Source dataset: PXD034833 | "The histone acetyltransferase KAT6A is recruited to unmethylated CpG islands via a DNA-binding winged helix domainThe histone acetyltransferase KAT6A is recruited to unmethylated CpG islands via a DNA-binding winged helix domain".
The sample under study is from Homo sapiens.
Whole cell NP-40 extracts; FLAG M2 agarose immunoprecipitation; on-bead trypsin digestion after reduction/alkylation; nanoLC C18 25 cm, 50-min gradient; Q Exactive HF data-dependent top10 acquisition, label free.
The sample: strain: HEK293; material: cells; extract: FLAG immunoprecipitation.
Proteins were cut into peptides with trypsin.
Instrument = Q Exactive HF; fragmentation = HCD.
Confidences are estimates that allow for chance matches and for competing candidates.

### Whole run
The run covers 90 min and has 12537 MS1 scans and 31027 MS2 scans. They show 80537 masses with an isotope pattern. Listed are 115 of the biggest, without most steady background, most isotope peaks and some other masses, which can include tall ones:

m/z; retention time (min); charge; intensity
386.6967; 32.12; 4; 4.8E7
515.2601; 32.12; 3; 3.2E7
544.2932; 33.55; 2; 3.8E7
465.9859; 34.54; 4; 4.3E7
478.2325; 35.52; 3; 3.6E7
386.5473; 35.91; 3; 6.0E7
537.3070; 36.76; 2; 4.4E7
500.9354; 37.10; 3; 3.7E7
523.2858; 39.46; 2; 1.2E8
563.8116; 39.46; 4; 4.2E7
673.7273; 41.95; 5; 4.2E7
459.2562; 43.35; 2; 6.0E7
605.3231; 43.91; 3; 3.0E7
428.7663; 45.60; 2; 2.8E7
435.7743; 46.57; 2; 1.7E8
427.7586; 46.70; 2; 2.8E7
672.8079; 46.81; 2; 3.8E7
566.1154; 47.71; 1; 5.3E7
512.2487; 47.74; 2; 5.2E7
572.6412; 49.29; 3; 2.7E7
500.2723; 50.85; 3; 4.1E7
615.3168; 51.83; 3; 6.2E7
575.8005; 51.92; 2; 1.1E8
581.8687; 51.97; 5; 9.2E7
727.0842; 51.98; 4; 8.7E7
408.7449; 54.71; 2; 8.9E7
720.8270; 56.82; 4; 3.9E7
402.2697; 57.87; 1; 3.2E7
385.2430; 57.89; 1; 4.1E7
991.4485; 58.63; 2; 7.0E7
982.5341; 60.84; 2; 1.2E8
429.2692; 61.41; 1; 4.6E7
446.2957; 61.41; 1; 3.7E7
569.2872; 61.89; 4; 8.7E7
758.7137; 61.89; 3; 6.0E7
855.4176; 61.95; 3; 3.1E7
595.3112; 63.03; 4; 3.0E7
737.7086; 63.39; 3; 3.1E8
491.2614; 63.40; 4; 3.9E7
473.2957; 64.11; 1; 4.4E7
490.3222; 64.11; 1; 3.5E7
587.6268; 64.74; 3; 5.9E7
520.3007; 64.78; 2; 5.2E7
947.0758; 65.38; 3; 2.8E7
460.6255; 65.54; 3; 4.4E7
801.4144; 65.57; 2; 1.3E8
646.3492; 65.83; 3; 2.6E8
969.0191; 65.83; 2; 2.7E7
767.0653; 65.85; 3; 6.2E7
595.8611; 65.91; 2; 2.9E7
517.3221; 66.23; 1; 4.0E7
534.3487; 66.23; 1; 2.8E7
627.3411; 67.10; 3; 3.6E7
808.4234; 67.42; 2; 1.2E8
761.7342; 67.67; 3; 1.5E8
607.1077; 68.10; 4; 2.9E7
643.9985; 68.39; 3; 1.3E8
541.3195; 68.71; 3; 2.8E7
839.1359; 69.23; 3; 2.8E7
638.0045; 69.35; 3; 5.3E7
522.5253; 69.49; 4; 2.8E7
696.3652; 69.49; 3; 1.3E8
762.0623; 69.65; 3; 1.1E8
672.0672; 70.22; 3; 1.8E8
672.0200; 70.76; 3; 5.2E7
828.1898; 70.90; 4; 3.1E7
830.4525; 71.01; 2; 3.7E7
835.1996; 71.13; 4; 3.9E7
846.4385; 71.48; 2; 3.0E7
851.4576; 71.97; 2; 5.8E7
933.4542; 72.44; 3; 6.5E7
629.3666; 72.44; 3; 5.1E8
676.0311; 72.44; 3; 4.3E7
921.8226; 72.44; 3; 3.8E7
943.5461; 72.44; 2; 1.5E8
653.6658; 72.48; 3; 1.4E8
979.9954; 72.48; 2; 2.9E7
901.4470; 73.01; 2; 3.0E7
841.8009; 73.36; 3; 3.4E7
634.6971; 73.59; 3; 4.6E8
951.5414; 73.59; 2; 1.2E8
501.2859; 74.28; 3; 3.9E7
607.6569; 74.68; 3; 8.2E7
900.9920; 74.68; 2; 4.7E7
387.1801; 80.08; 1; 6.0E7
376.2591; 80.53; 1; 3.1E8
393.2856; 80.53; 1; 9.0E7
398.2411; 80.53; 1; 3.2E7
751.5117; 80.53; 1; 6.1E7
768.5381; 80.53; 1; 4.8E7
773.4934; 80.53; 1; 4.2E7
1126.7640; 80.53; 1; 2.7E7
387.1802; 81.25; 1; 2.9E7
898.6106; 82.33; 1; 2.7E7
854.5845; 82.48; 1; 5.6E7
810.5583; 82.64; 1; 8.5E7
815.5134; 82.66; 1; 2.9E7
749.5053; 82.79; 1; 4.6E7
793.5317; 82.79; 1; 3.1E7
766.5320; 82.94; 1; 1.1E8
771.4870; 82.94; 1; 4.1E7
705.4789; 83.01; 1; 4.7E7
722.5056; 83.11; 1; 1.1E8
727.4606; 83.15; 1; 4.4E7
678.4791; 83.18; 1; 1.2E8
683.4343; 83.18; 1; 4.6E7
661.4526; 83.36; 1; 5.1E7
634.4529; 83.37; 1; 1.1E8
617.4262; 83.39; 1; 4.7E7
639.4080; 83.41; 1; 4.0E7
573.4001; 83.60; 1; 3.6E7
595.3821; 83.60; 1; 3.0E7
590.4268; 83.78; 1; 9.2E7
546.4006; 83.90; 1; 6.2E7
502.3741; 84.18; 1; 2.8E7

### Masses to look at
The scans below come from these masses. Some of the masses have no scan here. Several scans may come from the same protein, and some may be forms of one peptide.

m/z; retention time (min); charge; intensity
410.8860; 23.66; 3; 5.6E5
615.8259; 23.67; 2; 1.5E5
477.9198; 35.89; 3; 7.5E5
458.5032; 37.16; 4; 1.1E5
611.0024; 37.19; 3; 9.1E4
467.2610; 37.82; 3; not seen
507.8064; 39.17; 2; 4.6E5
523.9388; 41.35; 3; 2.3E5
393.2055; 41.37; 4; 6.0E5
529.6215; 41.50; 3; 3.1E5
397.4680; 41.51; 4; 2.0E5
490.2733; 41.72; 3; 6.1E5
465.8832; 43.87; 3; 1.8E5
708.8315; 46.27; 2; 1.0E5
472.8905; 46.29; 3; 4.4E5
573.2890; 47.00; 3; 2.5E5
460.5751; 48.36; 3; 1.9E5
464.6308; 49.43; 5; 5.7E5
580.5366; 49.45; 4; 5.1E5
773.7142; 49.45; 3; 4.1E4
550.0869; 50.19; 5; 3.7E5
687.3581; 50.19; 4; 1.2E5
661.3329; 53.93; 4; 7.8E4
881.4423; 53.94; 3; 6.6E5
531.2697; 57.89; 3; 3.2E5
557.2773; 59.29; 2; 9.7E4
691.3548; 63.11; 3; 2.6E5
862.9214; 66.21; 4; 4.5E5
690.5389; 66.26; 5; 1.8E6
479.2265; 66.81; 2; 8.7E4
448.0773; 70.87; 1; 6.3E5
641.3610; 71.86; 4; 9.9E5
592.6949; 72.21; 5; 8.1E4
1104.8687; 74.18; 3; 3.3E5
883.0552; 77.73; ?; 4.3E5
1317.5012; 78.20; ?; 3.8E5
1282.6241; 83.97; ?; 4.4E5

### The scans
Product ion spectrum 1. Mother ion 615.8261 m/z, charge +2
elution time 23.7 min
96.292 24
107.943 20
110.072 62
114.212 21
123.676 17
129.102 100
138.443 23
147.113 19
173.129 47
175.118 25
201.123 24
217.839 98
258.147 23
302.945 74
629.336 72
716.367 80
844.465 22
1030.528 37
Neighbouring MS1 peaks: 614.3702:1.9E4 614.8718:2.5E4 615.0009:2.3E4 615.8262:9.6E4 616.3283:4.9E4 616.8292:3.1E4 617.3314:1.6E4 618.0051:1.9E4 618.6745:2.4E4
Identified fragments: 175.118 = y1; 629.336 = y7; 716.367 = y8; 844.465 = y9; 1030.528 = y11; 201.123 = b2; 258.147 = b3; 173.129 = a2
Proposed peptides: {"SLGEKSPAASGAR": "99%"}
From: Surfeit locus protein 6 (SURF6, O75683)

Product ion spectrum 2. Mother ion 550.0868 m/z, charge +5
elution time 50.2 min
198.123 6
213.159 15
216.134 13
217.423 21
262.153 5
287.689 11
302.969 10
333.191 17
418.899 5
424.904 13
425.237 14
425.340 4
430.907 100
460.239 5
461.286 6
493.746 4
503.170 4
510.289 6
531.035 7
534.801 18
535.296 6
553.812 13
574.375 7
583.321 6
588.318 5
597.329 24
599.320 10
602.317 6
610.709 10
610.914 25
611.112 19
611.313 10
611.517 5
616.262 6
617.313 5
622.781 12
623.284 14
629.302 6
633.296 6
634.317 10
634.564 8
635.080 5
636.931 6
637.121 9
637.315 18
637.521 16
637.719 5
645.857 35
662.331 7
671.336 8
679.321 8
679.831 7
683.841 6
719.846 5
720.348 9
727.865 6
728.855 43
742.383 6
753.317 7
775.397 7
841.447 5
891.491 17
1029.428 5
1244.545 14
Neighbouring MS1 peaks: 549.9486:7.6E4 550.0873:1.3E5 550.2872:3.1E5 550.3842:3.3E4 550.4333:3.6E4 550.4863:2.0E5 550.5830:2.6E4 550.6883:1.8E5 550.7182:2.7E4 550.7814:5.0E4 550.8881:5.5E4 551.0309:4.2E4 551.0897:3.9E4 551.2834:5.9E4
Identified fragments: 333.191 = y2; 461.286 = y3; 574.375 = y4; 287.689 = y4^2; 891.491 = y7; 510.289 = y8^2; 553.812 = y9^2; 597.329 = y10^2; 645.857 = y11^2; 430.907 = y11^3; 775.397 = y14^2; 213.159 = b2; 841.447 = b7; 534.801 = b9^2; 599.320 = b10^2; 671.336 = b12^2; 728.855 = b13^2; 588.318 = y10-H2O^2; 634.317 = b11-NH3^2; 662.331 = b12-H2O^2; 719.846 = b13-H2O^2; 720.348 = b13-NH3^2; 198.123 = int(SK-H2O); 216.134 = int(SK)
Proposed peptides: {"VLSKEFHLNESGDPSSKSTEIKWK": "99%"}
From: Protein SET (SET, Q01105)

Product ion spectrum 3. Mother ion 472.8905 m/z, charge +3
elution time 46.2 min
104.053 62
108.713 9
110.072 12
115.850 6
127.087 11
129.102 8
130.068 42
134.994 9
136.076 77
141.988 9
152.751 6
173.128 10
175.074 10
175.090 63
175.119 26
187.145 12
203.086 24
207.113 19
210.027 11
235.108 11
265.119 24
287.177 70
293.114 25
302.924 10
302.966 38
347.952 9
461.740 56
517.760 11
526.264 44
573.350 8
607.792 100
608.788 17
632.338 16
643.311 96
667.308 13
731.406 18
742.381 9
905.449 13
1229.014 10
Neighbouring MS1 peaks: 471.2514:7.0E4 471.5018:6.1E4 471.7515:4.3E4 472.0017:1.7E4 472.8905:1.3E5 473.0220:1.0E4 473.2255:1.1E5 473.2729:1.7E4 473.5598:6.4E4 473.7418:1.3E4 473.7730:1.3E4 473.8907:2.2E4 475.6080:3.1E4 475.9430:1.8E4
Identified fragments: 175.119 = y1; 573.350 = y4; 287.177 = y4^2; 461.740 = y7^2; 526.264 = y8^2; 607.792 = y9^2; 643.311 = y10^2; 203.086 = b2; 742.381 = y6-NH3; 905.449 = y7-NH3; 175.090 = a2; 207.113 = int(AY-CO); 235.108 = int(AY); 265.119 = int(YE-CO); 293.114 = int(YE); 104.053 = imm. M; 136.076 = imm. Y
Proposed peptides: {"MAYEYADERLR": "99%"}
From: Small ribosomal subunit protein uS14m (MRPS14, O60783)

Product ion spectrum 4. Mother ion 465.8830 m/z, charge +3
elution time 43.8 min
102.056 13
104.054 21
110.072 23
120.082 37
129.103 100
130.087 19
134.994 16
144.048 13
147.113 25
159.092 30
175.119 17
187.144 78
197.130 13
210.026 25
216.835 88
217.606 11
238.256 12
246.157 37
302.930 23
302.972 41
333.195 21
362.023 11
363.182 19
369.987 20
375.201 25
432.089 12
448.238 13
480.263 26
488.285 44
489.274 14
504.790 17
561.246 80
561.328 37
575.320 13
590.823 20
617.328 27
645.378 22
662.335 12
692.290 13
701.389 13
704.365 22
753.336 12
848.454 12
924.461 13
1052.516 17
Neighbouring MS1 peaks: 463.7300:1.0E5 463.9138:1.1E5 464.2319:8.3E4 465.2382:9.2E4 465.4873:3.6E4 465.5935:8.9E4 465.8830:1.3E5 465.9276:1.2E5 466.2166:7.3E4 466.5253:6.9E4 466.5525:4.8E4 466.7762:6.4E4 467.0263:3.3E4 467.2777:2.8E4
Identified fragments: 175.119 = y1; 246.157 = y2; 375.201 = y3; 488.285 = y4; 617.328 = y5; 704.365 = y6; 561.246 = b5; 692.290 = b6; 102.056 = imm. E; 104.054 = imm. M
Proposed peptides: {"RMSADMSEIEAR": "99%"}
From: Mitogen-activated protein kinase kinase kinase 7 (MAP3K7, O43318)

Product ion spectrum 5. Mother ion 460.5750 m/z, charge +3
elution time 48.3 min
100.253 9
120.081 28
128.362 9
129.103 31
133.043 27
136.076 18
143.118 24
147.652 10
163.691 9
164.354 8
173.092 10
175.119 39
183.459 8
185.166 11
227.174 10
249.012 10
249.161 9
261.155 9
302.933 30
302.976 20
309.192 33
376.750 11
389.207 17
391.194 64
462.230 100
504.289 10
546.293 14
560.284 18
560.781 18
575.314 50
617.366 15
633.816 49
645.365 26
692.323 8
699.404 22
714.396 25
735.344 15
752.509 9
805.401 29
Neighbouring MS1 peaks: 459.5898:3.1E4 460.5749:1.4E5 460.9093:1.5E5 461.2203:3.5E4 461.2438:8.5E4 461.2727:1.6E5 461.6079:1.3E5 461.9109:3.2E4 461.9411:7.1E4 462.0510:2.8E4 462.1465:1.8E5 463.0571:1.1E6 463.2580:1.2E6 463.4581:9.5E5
Identified fragments: 175.119 = y1; 391.194 = y3; 462.230 = y4; 575.314 = y5; 735.344 = y6; 560.284 = y9^2; 633.816 = y10^2; 261.155 = b2; 645.365 = b5; 805.401 = b6; 120.081 = imm. F; 133.043 = imm. C(cam); 560.781 = y9^2 M+1
Proposed peptides: {"LFREVC[Carbamidomethyl]LASER": "99%"}
From: DNA mismatch repair protein Msh6 (MSH6, P52701)

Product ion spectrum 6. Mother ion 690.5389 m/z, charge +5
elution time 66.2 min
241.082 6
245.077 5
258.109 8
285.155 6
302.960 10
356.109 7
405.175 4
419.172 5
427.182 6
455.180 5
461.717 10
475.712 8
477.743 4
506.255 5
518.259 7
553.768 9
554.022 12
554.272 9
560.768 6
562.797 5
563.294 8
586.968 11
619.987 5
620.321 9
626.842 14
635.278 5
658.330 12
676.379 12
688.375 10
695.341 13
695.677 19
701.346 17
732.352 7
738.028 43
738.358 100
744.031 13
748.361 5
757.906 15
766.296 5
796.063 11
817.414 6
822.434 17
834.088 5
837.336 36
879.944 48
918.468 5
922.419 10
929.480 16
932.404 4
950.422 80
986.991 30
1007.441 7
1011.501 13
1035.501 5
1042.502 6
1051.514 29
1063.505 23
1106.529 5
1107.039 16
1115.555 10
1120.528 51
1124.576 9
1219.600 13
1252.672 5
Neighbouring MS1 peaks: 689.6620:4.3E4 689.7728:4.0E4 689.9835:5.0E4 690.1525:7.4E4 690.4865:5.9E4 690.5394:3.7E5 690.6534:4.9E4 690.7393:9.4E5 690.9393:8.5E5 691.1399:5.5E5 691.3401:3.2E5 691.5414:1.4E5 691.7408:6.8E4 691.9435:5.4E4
Identified fragments: 688.375 = y5; 817.414 = y6; 477.743 = y7^2; 1011.501 = y8; 506.255 = y8^2; 1124.576 = y9; 562.797 = y9^2; 1252.672 = y10; 626.842 = y10^2; 676.379 = y11^2; 757.906 = y12^2; 822.434 = y13^2; 879.944 = y14^2; 586.968 = y14^3; 929.480 = y15^2; 619.987 = y15^3; 986.991 = y16^2; 658.330 = y16^3; 1051.514 = y17^2; 701.346 = y17^3; 1115.555 = y18^2; 744.031 = y18^3; 796.063 = y20^3; 766.296 = b6; 837.336 = b7; 419.172 = b7^2; 950.422 = b8; 475.712 = b8^2; 1063.505 = b9; 1120.528 = b10; 560.768 = b10^2; 1219.600 = b11; 1042.502 = y17-H2O^2; 1106.529 = y18-H2O^2; 1107.039 = y18-NH3^2; 932.404 = b8-H2O; 245.077 = int(ED); 258.109 = int(QE); 285.155 = int(GVQ); 620.321 = y15^3 M+1
Proposed peptides: {"SDYDREALLGVQEDVDEYVKLGHEEQQKR": "99%"}
From: Reticulocalbin-2 (RCN2, Q14257)

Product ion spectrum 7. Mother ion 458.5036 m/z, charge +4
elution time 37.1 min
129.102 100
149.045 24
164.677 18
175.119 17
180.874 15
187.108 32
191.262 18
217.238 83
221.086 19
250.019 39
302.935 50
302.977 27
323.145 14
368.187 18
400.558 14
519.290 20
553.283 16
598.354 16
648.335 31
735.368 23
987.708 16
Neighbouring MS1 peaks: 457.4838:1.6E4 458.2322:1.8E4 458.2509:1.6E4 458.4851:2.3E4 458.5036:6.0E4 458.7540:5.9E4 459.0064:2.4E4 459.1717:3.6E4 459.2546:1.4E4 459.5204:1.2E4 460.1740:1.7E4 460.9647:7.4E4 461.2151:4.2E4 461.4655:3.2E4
Identified fragments: 519.290 = y4; 648.335 = y5; 735.368 = y6; 368.187 = y6^2; 553.283 = y9^2; 598.354 = b6; 129.102 = y1-H2O
Proposed peptides: {"AKDVAIKQIESESERK": "90%"}
From: Mitogen-activated protein kinase kinase kinase 7 (MAP3K7, O43318)

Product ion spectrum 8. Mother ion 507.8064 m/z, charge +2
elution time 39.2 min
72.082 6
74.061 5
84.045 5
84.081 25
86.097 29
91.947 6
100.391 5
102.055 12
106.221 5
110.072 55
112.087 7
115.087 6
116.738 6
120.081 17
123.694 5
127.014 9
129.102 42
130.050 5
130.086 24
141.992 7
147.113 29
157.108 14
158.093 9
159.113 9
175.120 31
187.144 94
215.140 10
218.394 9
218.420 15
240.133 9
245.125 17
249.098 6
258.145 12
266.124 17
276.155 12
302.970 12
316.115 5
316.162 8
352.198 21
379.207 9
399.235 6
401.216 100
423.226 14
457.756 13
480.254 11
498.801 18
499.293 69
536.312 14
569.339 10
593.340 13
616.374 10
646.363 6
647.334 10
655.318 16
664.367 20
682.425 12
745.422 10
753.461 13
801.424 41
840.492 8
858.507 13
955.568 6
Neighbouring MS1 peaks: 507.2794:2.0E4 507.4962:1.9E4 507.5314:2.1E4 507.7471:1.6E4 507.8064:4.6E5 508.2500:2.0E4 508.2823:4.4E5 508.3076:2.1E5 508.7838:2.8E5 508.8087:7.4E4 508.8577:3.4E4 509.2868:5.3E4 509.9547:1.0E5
Identified fragments: 175.120 = y1; 616.374 = y6; 745.422 = y7; 858.507 = y8; 399.235 = b3; 569.339 = b5; 682.425 = b6; 753.461 = b7; 840.492 = b8; 157.108 = y1-H2O; 158.093 = y1-NH3; 245.125 = y2-NH3; 316.162 = y3-NH3; 498.801 = precursor-H2O^2; 499.293 = precursor-NH3^2; 72.082 = imm. V; 84.045 = imm. E-H2O; 86.097 = imm. L/I; 102.055 = imm. E; 112.087 = imm. R-NH3
Proposed peptides: {"RLEAVLASR": "99%"}
From: Nucleolar complex protein 4 homolog (NOC4L, Q9BVI4)
Likely co-fragmented peptide: TLHQIFEK/2 at m/z 508.28, with 147.113 = y1; 215.140 = b2; 276.155 = y2; 352.198 = b3; 423.226 = y3; 480.254 = b4; 536.312 = y4; 593.340 = b5; 664.367 = y5; 801.424 = y6

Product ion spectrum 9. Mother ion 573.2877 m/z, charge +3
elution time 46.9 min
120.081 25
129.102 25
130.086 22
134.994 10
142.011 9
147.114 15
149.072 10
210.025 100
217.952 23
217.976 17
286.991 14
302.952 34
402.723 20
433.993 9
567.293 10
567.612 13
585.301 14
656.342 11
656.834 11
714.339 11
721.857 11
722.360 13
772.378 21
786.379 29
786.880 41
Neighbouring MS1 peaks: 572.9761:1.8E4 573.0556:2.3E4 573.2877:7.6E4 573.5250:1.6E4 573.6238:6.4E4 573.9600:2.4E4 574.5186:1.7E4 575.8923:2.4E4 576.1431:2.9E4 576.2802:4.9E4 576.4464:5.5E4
Identified fragments: 147.114 = y1; 402.723 = y6^2; 567.293 = y9^2; 585.301 = b5; 714.339 = b6; 656.342 = b11^2; 721.857 = b12^2; 786.379 = b13^2; 129.102 = y1-H2O; 130.086 = y1-NH3; 772.378 = y13-H2O^2; 567.612 = precursor-NH3^3; 722.360 = b12^2 M+1; 786.880 = b13^2 M+1
Proposed peptides: {"RLDAEEAEIRQMEK": "90%"}
From: Centrosome-associated protein 350 (CEP350, Q5VT06)

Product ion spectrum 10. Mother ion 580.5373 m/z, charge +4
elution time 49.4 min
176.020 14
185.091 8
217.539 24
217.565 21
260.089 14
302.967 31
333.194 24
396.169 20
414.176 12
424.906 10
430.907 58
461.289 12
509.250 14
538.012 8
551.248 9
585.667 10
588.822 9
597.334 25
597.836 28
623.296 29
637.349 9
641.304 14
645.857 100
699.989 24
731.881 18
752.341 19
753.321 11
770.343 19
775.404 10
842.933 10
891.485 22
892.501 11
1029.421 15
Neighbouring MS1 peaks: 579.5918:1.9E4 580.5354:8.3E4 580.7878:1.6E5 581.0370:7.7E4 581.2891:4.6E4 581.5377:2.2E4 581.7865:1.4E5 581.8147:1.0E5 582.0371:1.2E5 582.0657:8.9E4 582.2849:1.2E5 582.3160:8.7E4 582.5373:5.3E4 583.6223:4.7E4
Compared with scan 2, this peptide measures about 427.28 Da lighter. Recurring here: that scan's y2, y3, y7, y10^2, y11^2, y11^3 and y14^2. Shifted by that mass: scan 2's b7 to 414.176 (b3 here).
Identified fragments: 333.194 = y2; 461.289 = y3; 891.485 = y7; 597.334 = y10^2; 645.857 = y11^2; 430.907 = y11^3; 731.881 = y13^2; 775.404 = y14^2; 414.176 = b3; 641.304 = b5; 770.343 = b6; 1029.421 = b9; 588.822 = y10-NH3^2; 637.349 = y11-NH3^2; 396.169 = b3-H2O; 509.250 = b4-H2O; 623.296 = b5-H2O; 752.341 = b6-H2O; 753.321 = b6-NH3; 185.091 = int(PS); 260.089 = int(SGD); 597.836 = y10^2 M+1
Proposed peptides: {"EFHLNESGDPSSKSTEIKWK": "90%"}
From: Protein SET (SET, Q01105)

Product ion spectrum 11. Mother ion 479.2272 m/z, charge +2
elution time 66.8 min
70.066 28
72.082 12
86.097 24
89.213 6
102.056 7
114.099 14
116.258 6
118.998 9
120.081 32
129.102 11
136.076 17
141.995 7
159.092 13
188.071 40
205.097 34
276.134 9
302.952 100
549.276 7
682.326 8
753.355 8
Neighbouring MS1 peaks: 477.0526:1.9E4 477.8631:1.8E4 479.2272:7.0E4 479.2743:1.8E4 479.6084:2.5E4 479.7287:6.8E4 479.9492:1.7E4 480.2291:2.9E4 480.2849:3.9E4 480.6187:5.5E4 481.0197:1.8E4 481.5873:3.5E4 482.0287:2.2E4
Identified fragments: 276.134 = y2; 205.097 = b2; 682.326 = b7; 753.355 = b8; 70.066 = imm. P; 102.056 = imm. E; 120.081 = imm. F; 159.092 = imm. W
Proposed peptides: {"FGPPGPEAW": "90%"}
From: DNA polymerase delta catalytic subunit (POLD1, P28340)

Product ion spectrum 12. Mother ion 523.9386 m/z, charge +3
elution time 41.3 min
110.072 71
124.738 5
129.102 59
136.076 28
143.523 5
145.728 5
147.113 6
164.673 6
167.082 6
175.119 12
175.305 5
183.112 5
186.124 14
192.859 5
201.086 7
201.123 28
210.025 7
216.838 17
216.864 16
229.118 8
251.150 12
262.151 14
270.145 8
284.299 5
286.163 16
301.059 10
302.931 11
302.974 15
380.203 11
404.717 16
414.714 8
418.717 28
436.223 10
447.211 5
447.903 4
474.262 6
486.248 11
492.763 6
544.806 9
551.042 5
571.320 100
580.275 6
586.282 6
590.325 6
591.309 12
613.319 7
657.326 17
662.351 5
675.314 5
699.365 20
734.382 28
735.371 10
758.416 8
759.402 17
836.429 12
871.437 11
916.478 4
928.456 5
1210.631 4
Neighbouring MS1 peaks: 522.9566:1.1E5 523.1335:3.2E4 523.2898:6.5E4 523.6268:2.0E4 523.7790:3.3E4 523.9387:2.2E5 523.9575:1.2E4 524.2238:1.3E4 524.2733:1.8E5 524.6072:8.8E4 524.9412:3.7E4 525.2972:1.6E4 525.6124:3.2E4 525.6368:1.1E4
Identified fragments: 175.119 = y1; 474.262 = y4; 571.320 = y5; 286.163 = y5^2; 734.382 = y6; 871.437 = y7; 436.223 = y7^2; 492.763 = y8^2; 657.326 = y11^2; 586.282 = b6; 699.365 = b7; 836.429 = b8; 418.717 = b8^2; 186.124 = int(GK); 201.086 = int(AE); 251.150 = int(LH); 110.072 = imm. H; 136.076 = imm. Y
Proposed peptides: {"AGKAEELHYPLGER": "99%"}
From: Reticulocalbin-2 (RCN2, Q14257)

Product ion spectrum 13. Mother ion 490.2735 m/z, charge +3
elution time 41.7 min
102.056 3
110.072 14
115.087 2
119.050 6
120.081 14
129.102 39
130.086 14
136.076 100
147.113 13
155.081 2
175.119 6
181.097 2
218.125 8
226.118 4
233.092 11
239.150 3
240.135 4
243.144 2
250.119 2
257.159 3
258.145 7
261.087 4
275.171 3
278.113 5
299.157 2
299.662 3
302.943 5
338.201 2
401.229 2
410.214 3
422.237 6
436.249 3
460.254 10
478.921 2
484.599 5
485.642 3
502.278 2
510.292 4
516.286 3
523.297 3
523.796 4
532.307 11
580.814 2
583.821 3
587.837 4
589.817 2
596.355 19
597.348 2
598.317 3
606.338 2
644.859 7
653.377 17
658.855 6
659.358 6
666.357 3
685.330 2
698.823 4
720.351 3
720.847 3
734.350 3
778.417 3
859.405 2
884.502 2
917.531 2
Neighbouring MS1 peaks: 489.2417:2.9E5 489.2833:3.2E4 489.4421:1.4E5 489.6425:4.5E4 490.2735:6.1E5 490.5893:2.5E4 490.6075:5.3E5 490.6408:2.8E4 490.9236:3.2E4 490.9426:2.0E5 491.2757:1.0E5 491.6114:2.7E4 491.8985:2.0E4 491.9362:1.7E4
Identified fragments: 147.113 = y1; 275.171 = y2; 422.237 = y3; 666.357 = y5; 532.307 = y8^2; 596.355 = y9^2; 653.377 = y10^2; 278.113 = b2; 338.201 = b5^2; 129.102 = y1-H2O; 130.086 = y1-NH3; 257.159 = y2-H2O; 258.145 = y2-NH3; 523.796 = y8-NH3^2; 587.837 = y9-NH3^2; 644.859 = y10-NH3^2; 261.087 = b2-NH3; 250.119 = a2; 484.599 = precursor-NH3^3; 226.118 = int(QP); 243.144 = int(NK); 120.081 = imm. F; 136.076 = imm. Y
Proposed peptides: {"YNKLRQPFFQK": "99%"}
From: Protein SET (SET, Q01105) (or a close relative)

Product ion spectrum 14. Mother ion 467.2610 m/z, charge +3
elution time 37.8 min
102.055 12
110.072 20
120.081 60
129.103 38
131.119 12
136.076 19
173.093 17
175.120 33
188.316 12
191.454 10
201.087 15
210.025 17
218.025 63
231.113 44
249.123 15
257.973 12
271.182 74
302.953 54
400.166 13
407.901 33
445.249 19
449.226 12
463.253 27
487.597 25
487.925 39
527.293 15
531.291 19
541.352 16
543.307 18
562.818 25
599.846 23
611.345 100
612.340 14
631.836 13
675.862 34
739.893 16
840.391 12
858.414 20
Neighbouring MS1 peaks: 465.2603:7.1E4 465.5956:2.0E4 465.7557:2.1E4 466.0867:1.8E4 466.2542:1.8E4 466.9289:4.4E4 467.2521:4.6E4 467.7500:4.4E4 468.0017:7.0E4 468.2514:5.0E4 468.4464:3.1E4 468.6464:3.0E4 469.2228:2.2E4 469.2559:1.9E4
Identified fragments: 175.120 = y1; 541.352 = y4; 271.182 = y4^2; 543.307 = y9^2; 599.846 = y10^2; 201.087 = b2; 858.414 = b8; 173.093 = a2; 102.055 = imm. E
Proposed peptides: {"AELAKETDPLRR via the M+1 peak": "50%"}
From: DNA polymerase delta catalytic subunit (POLD1, P28340), if the peptide is right

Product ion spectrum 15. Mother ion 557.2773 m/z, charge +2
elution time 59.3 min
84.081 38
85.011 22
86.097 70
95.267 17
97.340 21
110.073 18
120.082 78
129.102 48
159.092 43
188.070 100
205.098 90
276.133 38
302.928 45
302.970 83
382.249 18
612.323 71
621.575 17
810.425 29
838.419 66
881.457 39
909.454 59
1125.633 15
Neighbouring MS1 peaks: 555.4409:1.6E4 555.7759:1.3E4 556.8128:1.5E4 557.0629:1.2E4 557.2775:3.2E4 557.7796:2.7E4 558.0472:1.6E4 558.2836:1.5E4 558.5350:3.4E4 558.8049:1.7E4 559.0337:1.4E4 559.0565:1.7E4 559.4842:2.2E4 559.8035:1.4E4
Compared with scan 11, this peptide measures about 156.10 Da heavier. The peaks in common include scan 11's y2. Shifted by that mass: that scan's b7 to 838.419 (b8 here), b8 to 909.454 (b9 here).
Identified fragments: 205.098 = y1; 276.133 = y2; 612.323 = b6; 838.419 = b8; 909.454 = b9; 810.425 = a8; 881.457 = a9; 120.082 = imm. F; 159.092 = imm. W
Proposed peptides: {"RFGPPGPEAW": "90%"}
From: DNA polymerase delta catalytic subunit (POLD1, P28340)

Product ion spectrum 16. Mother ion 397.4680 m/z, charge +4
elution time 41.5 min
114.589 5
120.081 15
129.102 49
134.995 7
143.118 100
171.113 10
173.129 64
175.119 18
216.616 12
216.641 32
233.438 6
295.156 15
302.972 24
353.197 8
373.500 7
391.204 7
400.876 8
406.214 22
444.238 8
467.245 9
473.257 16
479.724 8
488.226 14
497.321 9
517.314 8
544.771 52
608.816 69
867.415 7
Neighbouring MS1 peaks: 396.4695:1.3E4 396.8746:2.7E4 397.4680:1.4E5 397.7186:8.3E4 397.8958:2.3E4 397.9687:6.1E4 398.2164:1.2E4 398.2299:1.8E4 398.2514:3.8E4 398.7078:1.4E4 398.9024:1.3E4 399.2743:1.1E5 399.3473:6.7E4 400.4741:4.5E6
Identified fragments: 175.119 = y1; 295.156 = y4^2; 488.226 = y7^2; 544.771 = y8^2; 608.816 = y9^2; 406.214 = y9^3; 171.113 = b2; 143.118 = a2
Proposed peptides: {"GISIKLQEEERER": "99%"}
From: Small ribosomal subunit protein eS17 (RPS17, P08708)

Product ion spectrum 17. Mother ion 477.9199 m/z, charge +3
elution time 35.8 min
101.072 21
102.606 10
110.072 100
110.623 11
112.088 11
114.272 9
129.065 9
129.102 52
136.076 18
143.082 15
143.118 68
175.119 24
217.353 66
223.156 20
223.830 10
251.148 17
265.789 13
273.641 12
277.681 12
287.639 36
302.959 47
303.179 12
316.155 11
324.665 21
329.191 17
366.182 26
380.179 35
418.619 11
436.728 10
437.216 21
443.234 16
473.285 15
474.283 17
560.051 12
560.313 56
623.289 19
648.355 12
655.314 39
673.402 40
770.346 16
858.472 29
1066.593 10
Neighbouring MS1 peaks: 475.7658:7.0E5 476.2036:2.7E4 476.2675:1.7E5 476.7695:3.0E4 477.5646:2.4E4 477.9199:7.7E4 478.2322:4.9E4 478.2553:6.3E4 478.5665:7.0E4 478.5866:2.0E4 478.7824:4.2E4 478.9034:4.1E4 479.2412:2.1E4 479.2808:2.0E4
Identified fragments: 175.119 = y1; 303.179 = y2; 473.285 = y4; 560.313 = y5; 673.402 = y6; 858.472 = y8; 251.148 = b2; 437.216 = b4; 287.639 = b5^2; 316.155 = b6^2; 380.179 = b7^2; 436.728 = b8^2; 223.156 = a2; 101.072 = imm. Q; 110.072 = imm. H; 112.088 = imm. R-NH3
Proposed peptides: {"HLADHGQLSGIQR": "99%"}
From: Small ribosomal subunit protein uS14m (MRPS14, O60783)
Likely co-fragmented peptide: GLNSYKDPDNPGR/3 at m/z 478.23, with 329.191 = y3; 443.234 = y4; 655.314 = y6; 770.346 = y7

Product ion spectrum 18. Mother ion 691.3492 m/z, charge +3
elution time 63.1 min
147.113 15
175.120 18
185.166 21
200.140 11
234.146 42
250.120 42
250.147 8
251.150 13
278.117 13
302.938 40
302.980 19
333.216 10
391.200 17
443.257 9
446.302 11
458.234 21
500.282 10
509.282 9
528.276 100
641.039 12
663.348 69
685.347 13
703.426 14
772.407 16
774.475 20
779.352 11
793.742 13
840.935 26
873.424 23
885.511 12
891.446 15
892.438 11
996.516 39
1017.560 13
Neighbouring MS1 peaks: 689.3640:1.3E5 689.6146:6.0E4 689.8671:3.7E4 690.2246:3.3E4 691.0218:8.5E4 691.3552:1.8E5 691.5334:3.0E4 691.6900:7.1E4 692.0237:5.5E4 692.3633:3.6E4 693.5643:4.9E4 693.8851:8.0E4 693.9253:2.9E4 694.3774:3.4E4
Identified fragments: nothing assigned
Proposed peptides: unassigned

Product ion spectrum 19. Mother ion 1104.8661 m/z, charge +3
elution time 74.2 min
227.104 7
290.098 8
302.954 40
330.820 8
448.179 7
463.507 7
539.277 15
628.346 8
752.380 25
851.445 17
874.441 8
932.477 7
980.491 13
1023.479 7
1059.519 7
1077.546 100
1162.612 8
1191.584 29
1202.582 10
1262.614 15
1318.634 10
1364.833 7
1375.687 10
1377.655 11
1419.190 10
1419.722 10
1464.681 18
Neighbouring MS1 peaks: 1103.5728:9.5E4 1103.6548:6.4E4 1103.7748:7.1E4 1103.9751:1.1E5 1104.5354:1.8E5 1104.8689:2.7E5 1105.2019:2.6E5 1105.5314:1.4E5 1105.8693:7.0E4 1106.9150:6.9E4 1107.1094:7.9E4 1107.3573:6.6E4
Identified fragments: 752.380 = y6; 851.445 = y7; 980.491 = y8; 1077.546 = y9; 539.277 = y9^2; 1191.584 = y10; 1262.614 = y11; 1464.681 = y13; 1318.634 = y24^2; 290.098 = b3; 1377.655 = b13; 1059.519 = y9-H2O; 227.104 = int(PE)
Proposed peptides: {"SDSWSLANLSSTKELDLSDANPEVTMTMLR via the M+1 peak": "85%"}
From: Rabankyrin-5 (ANKFY1, Q9P2R3)

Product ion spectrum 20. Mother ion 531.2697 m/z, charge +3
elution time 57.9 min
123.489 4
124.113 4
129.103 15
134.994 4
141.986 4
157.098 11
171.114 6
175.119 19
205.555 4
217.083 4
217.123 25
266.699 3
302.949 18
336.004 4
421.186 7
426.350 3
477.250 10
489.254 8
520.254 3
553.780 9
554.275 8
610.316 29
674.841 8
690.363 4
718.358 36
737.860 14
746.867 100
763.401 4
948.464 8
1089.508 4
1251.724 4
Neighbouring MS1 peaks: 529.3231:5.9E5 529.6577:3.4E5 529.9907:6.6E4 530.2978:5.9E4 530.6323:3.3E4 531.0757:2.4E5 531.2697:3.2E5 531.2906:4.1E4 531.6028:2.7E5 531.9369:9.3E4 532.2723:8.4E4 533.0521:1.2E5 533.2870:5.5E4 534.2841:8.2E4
Identified fragments: 175.119 = y1; 421.186 = y3; 520.254 = y4; 690.363 = y6; 489.254 = y8^2; 553.780 = y9^2; 610.316 = y10^2; 674.841 = y11^2; 718.358 = y12^2; 746.867 = y13^2; 157.098 = b2; 1089.508 = y9-NH3; 737.860 = y13-H2O^2; 129.103 = a2; 171.114 = int(GL); 217.083 = int(SE)
Proposed peptides: {"VGSEIERMGLVMDR": "99%"}
From: Heterogeneous nuclear ribonucleoprotein M (HNRNPM, P52272)

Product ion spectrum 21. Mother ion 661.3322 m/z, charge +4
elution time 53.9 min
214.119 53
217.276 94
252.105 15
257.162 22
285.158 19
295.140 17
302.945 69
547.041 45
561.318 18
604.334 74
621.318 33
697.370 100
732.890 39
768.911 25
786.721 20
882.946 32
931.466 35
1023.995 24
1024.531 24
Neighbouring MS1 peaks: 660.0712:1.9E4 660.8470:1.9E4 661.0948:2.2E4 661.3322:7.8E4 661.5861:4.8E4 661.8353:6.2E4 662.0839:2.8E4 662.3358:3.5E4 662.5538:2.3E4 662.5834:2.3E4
Identified fragments: 604.334 = y12^2; 697.370 = y13^2; 732.890 = y14^2; 882.946 = y18^2; 931.466 = y19^2; 621.318 = y19^3; 786.721 = y25^3; 214.119 = b3; 285.158 = b4; 257.162 = a4
Proposed peptides: {"AAAAPGASPSPGGDAAWSEAGPGPRPLAR": "90%"}
From: DNA mismatch repair protein Msh6 (MSH6, P52701)

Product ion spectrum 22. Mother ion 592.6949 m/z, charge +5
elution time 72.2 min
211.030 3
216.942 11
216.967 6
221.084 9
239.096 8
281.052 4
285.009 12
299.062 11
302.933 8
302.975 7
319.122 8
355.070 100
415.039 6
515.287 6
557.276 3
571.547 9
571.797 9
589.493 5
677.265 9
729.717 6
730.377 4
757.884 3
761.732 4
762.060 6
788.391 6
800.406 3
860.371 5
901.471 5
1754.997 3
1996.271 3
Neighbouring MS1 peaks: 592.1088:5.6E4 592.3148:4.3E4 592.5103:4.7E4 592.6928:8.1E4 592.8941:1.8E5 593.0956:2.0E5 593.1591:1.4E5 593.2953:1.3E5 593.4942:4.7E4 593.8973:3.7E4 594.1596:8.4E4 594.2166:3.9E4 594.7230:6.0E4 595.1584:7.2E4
Identified fragments: 788.391 = y6; 901.471 = y7; 515.287 = y8^2; 761.732 = y19^3; 677.265 = b5; 319.122 = a2; 762.060 = y19^3 M+1
Proposed peptides: {"C[Carbamidomethyl]WSKDPSQRPSMEEIVKIMTHLMR": "60%"}
From: Mitogen-activated protein kinase kinase kinase 7 (MAP3K7, O43318), if the peptide is right

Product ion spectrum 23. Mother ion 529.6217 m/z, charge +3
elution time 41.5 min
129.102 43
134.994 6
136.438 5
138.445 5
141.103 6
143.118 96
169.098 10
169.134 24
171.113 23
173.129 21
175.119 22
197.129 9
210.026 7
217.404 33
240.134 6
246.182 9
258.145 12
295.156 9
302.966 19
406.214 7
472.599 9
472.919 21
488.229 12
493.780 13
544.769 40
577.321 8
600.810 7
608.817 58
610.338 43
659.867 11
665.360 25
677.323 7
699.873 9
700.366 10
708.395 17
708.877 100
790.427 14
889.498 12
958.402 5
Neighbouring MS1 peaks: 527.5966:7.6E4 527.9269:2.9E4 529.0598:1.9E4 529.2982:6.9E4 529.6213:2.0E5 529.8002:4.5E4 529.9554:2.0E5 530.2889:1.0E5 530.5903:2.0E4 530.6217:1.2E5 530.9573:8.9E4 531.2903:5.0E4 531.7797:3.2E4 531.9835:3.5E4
The same neutral mass as scan 16, in a different charge state and at about the same time. Recurring here: that scan's b2, y1, y4^2, y7^2, y8^2 and y9^2.
Identified fragments: 175.119 = y1; 295.156 = y4^2; 488.229 = y7^2; 544.769 = y8^2; 608.817 = y9^2; 665.360 = y10^2; 708.877 = y11^2; 472.919 = y11^3; 171.113 = b2; 258.145 = b3; 699.873 = y11-H2O^2; 700.366 = y11-NH3^2; 240.134 = b3-H2O; 143.118 = a2
Proposed peptides: {"GISIKLQEEERER": "99%"}
From: Small ribosomal subunit protein eS17 (RPS17, P08708)

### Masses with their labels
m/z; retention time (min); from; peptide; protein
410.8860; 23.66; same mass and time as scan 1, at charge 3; SLGEKSPAASGAR; SURF6
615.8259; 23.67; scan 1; SLGEKSPAASGAR; SURF6
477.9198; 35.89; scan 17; HLADHGQLSGIQR; MRPS14
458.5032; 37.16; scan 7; AKDVAIKQIESESERK; MAP3K7
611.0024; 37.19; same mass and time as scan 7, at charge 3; AKDVAIKQIESESERK; MAP3K7
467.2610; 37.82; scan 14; AELAKETDPLRR via the M+1 peak (uncertain); POLD1, if the peptide is right
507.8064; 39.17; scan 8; RLEAVLASR; NOC4L
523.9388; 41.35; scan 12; AGKAEELHYPLGER; RCN2
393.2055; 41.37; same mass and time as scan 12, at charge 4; AGKAEELHYPLGER; RCN2
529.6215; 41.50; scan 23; GISIKLQEEERER; RPS17
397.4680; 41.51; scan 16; GISIKLQEEERER; RPS17
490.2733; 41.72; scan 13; YNKLRQPFFQK; SET (or a close relative)
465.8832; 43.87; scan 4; RMSADMSEIEAR; MAP3K7
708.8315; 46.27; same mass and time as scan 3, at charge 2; MAYEYADERLR; MRPS14
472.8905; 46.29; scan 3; MAYEYADERLR; MRPS14
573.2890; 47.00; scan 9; RLDAEEAEIRQMEK; CEP350
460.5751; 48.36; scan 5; LFREVC[Carbamidomethyl]LASER; MSH6
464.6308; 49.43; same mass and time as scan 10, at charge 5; EFHLNESGDPSSKSTEIKWK; SET
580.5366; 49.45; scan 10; EFHLNESGDPSSKSTEIKWK; SET
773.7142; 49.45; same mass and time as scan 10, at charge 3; EFHLNESGDPSSKSTEIKWK; SET
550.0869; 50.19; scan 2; VLSKEFHLNESGDPSSKSTEIKWK; SET
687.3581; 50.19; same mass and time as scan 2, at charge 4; VLSKEFHLNESGDPSSKSTEIKWK; SET
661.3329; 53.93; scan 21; AAAAPGASPSPGGDAAWSEAGPGPRPLAR; MSH6
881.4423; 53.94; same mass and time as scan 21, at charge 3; AAAAPGASPSPGGDAAWSEAGPGPRPLAR; MSH6
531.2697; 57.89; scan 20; VGSEIERMGLVMDR; HNRNPM
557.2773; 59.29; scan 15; RFGPPGPEAW; POLD1
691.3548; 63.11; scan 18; no label; -
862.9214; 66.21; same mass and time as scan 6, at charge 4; SDYDREALLGVQEDVDEYVKLGHEEQQKR; RCN2
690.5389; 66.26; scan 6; SDYDREALLGVQEDVDEYVKLGHEEQQKR; RCN2
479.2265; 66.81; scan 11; FGPPGPEAW; POLD1
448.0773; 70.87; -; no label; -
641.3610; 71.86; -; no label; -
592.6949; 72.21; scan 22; C[Carbamidomethyl]WSKDPSQRPSMEEIVKIMTHLMR (uncertain); MAP3K7, if the peptide is right
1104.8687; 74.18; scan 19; SDSWSLANLSSTKELDLSDANPEVTMTMLR via the M+1 peak; ANKFY1
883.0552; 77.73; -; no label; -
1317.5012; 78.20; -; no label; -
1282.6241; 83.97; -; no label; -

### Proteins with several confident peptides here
- Scans 2, 10 and 13: 3 peptides of Protein SET (SET, Q01105). These scans cover residues 73-83 and 151-174 of its 290 residues. 1 of the peptides could also come from a close relative.
- Scans 3 and 17: 2 peptides of Small ribosomal subunit protein uS14m (MRPS14, O60783). These scans cover residues 43-53 and 113-125 of its 128 residues.
- Scans 4 and 7: 2 peptides of Mitogen-activated protein kinase kinase kinase 7 (MAP3K7, O43318). These scans cover residues 57-72 and 387-398 of its 606 residues. Scan 22 may belong here too.
- Scans 5 and 21: 2 peptides of DNA mismatch repair protein Msh6 (MSH6, P52701). These scans cover residues 34-62 and 1332-1342 of its 1360 residues.
- Scans 6 and 12: 2 peptides of Reticulocalbin-2 (RCN2, Q14257). These scans cover residues 22-35 and 37-65 of its 317 residues.
- Scans 11 and 15: 2 peptides of DNA polymerase delta catalytic subunit (POLD1, P28340). These scans cover residues 1098-1107 of its 1107 residues. Scan 14 may belong here too.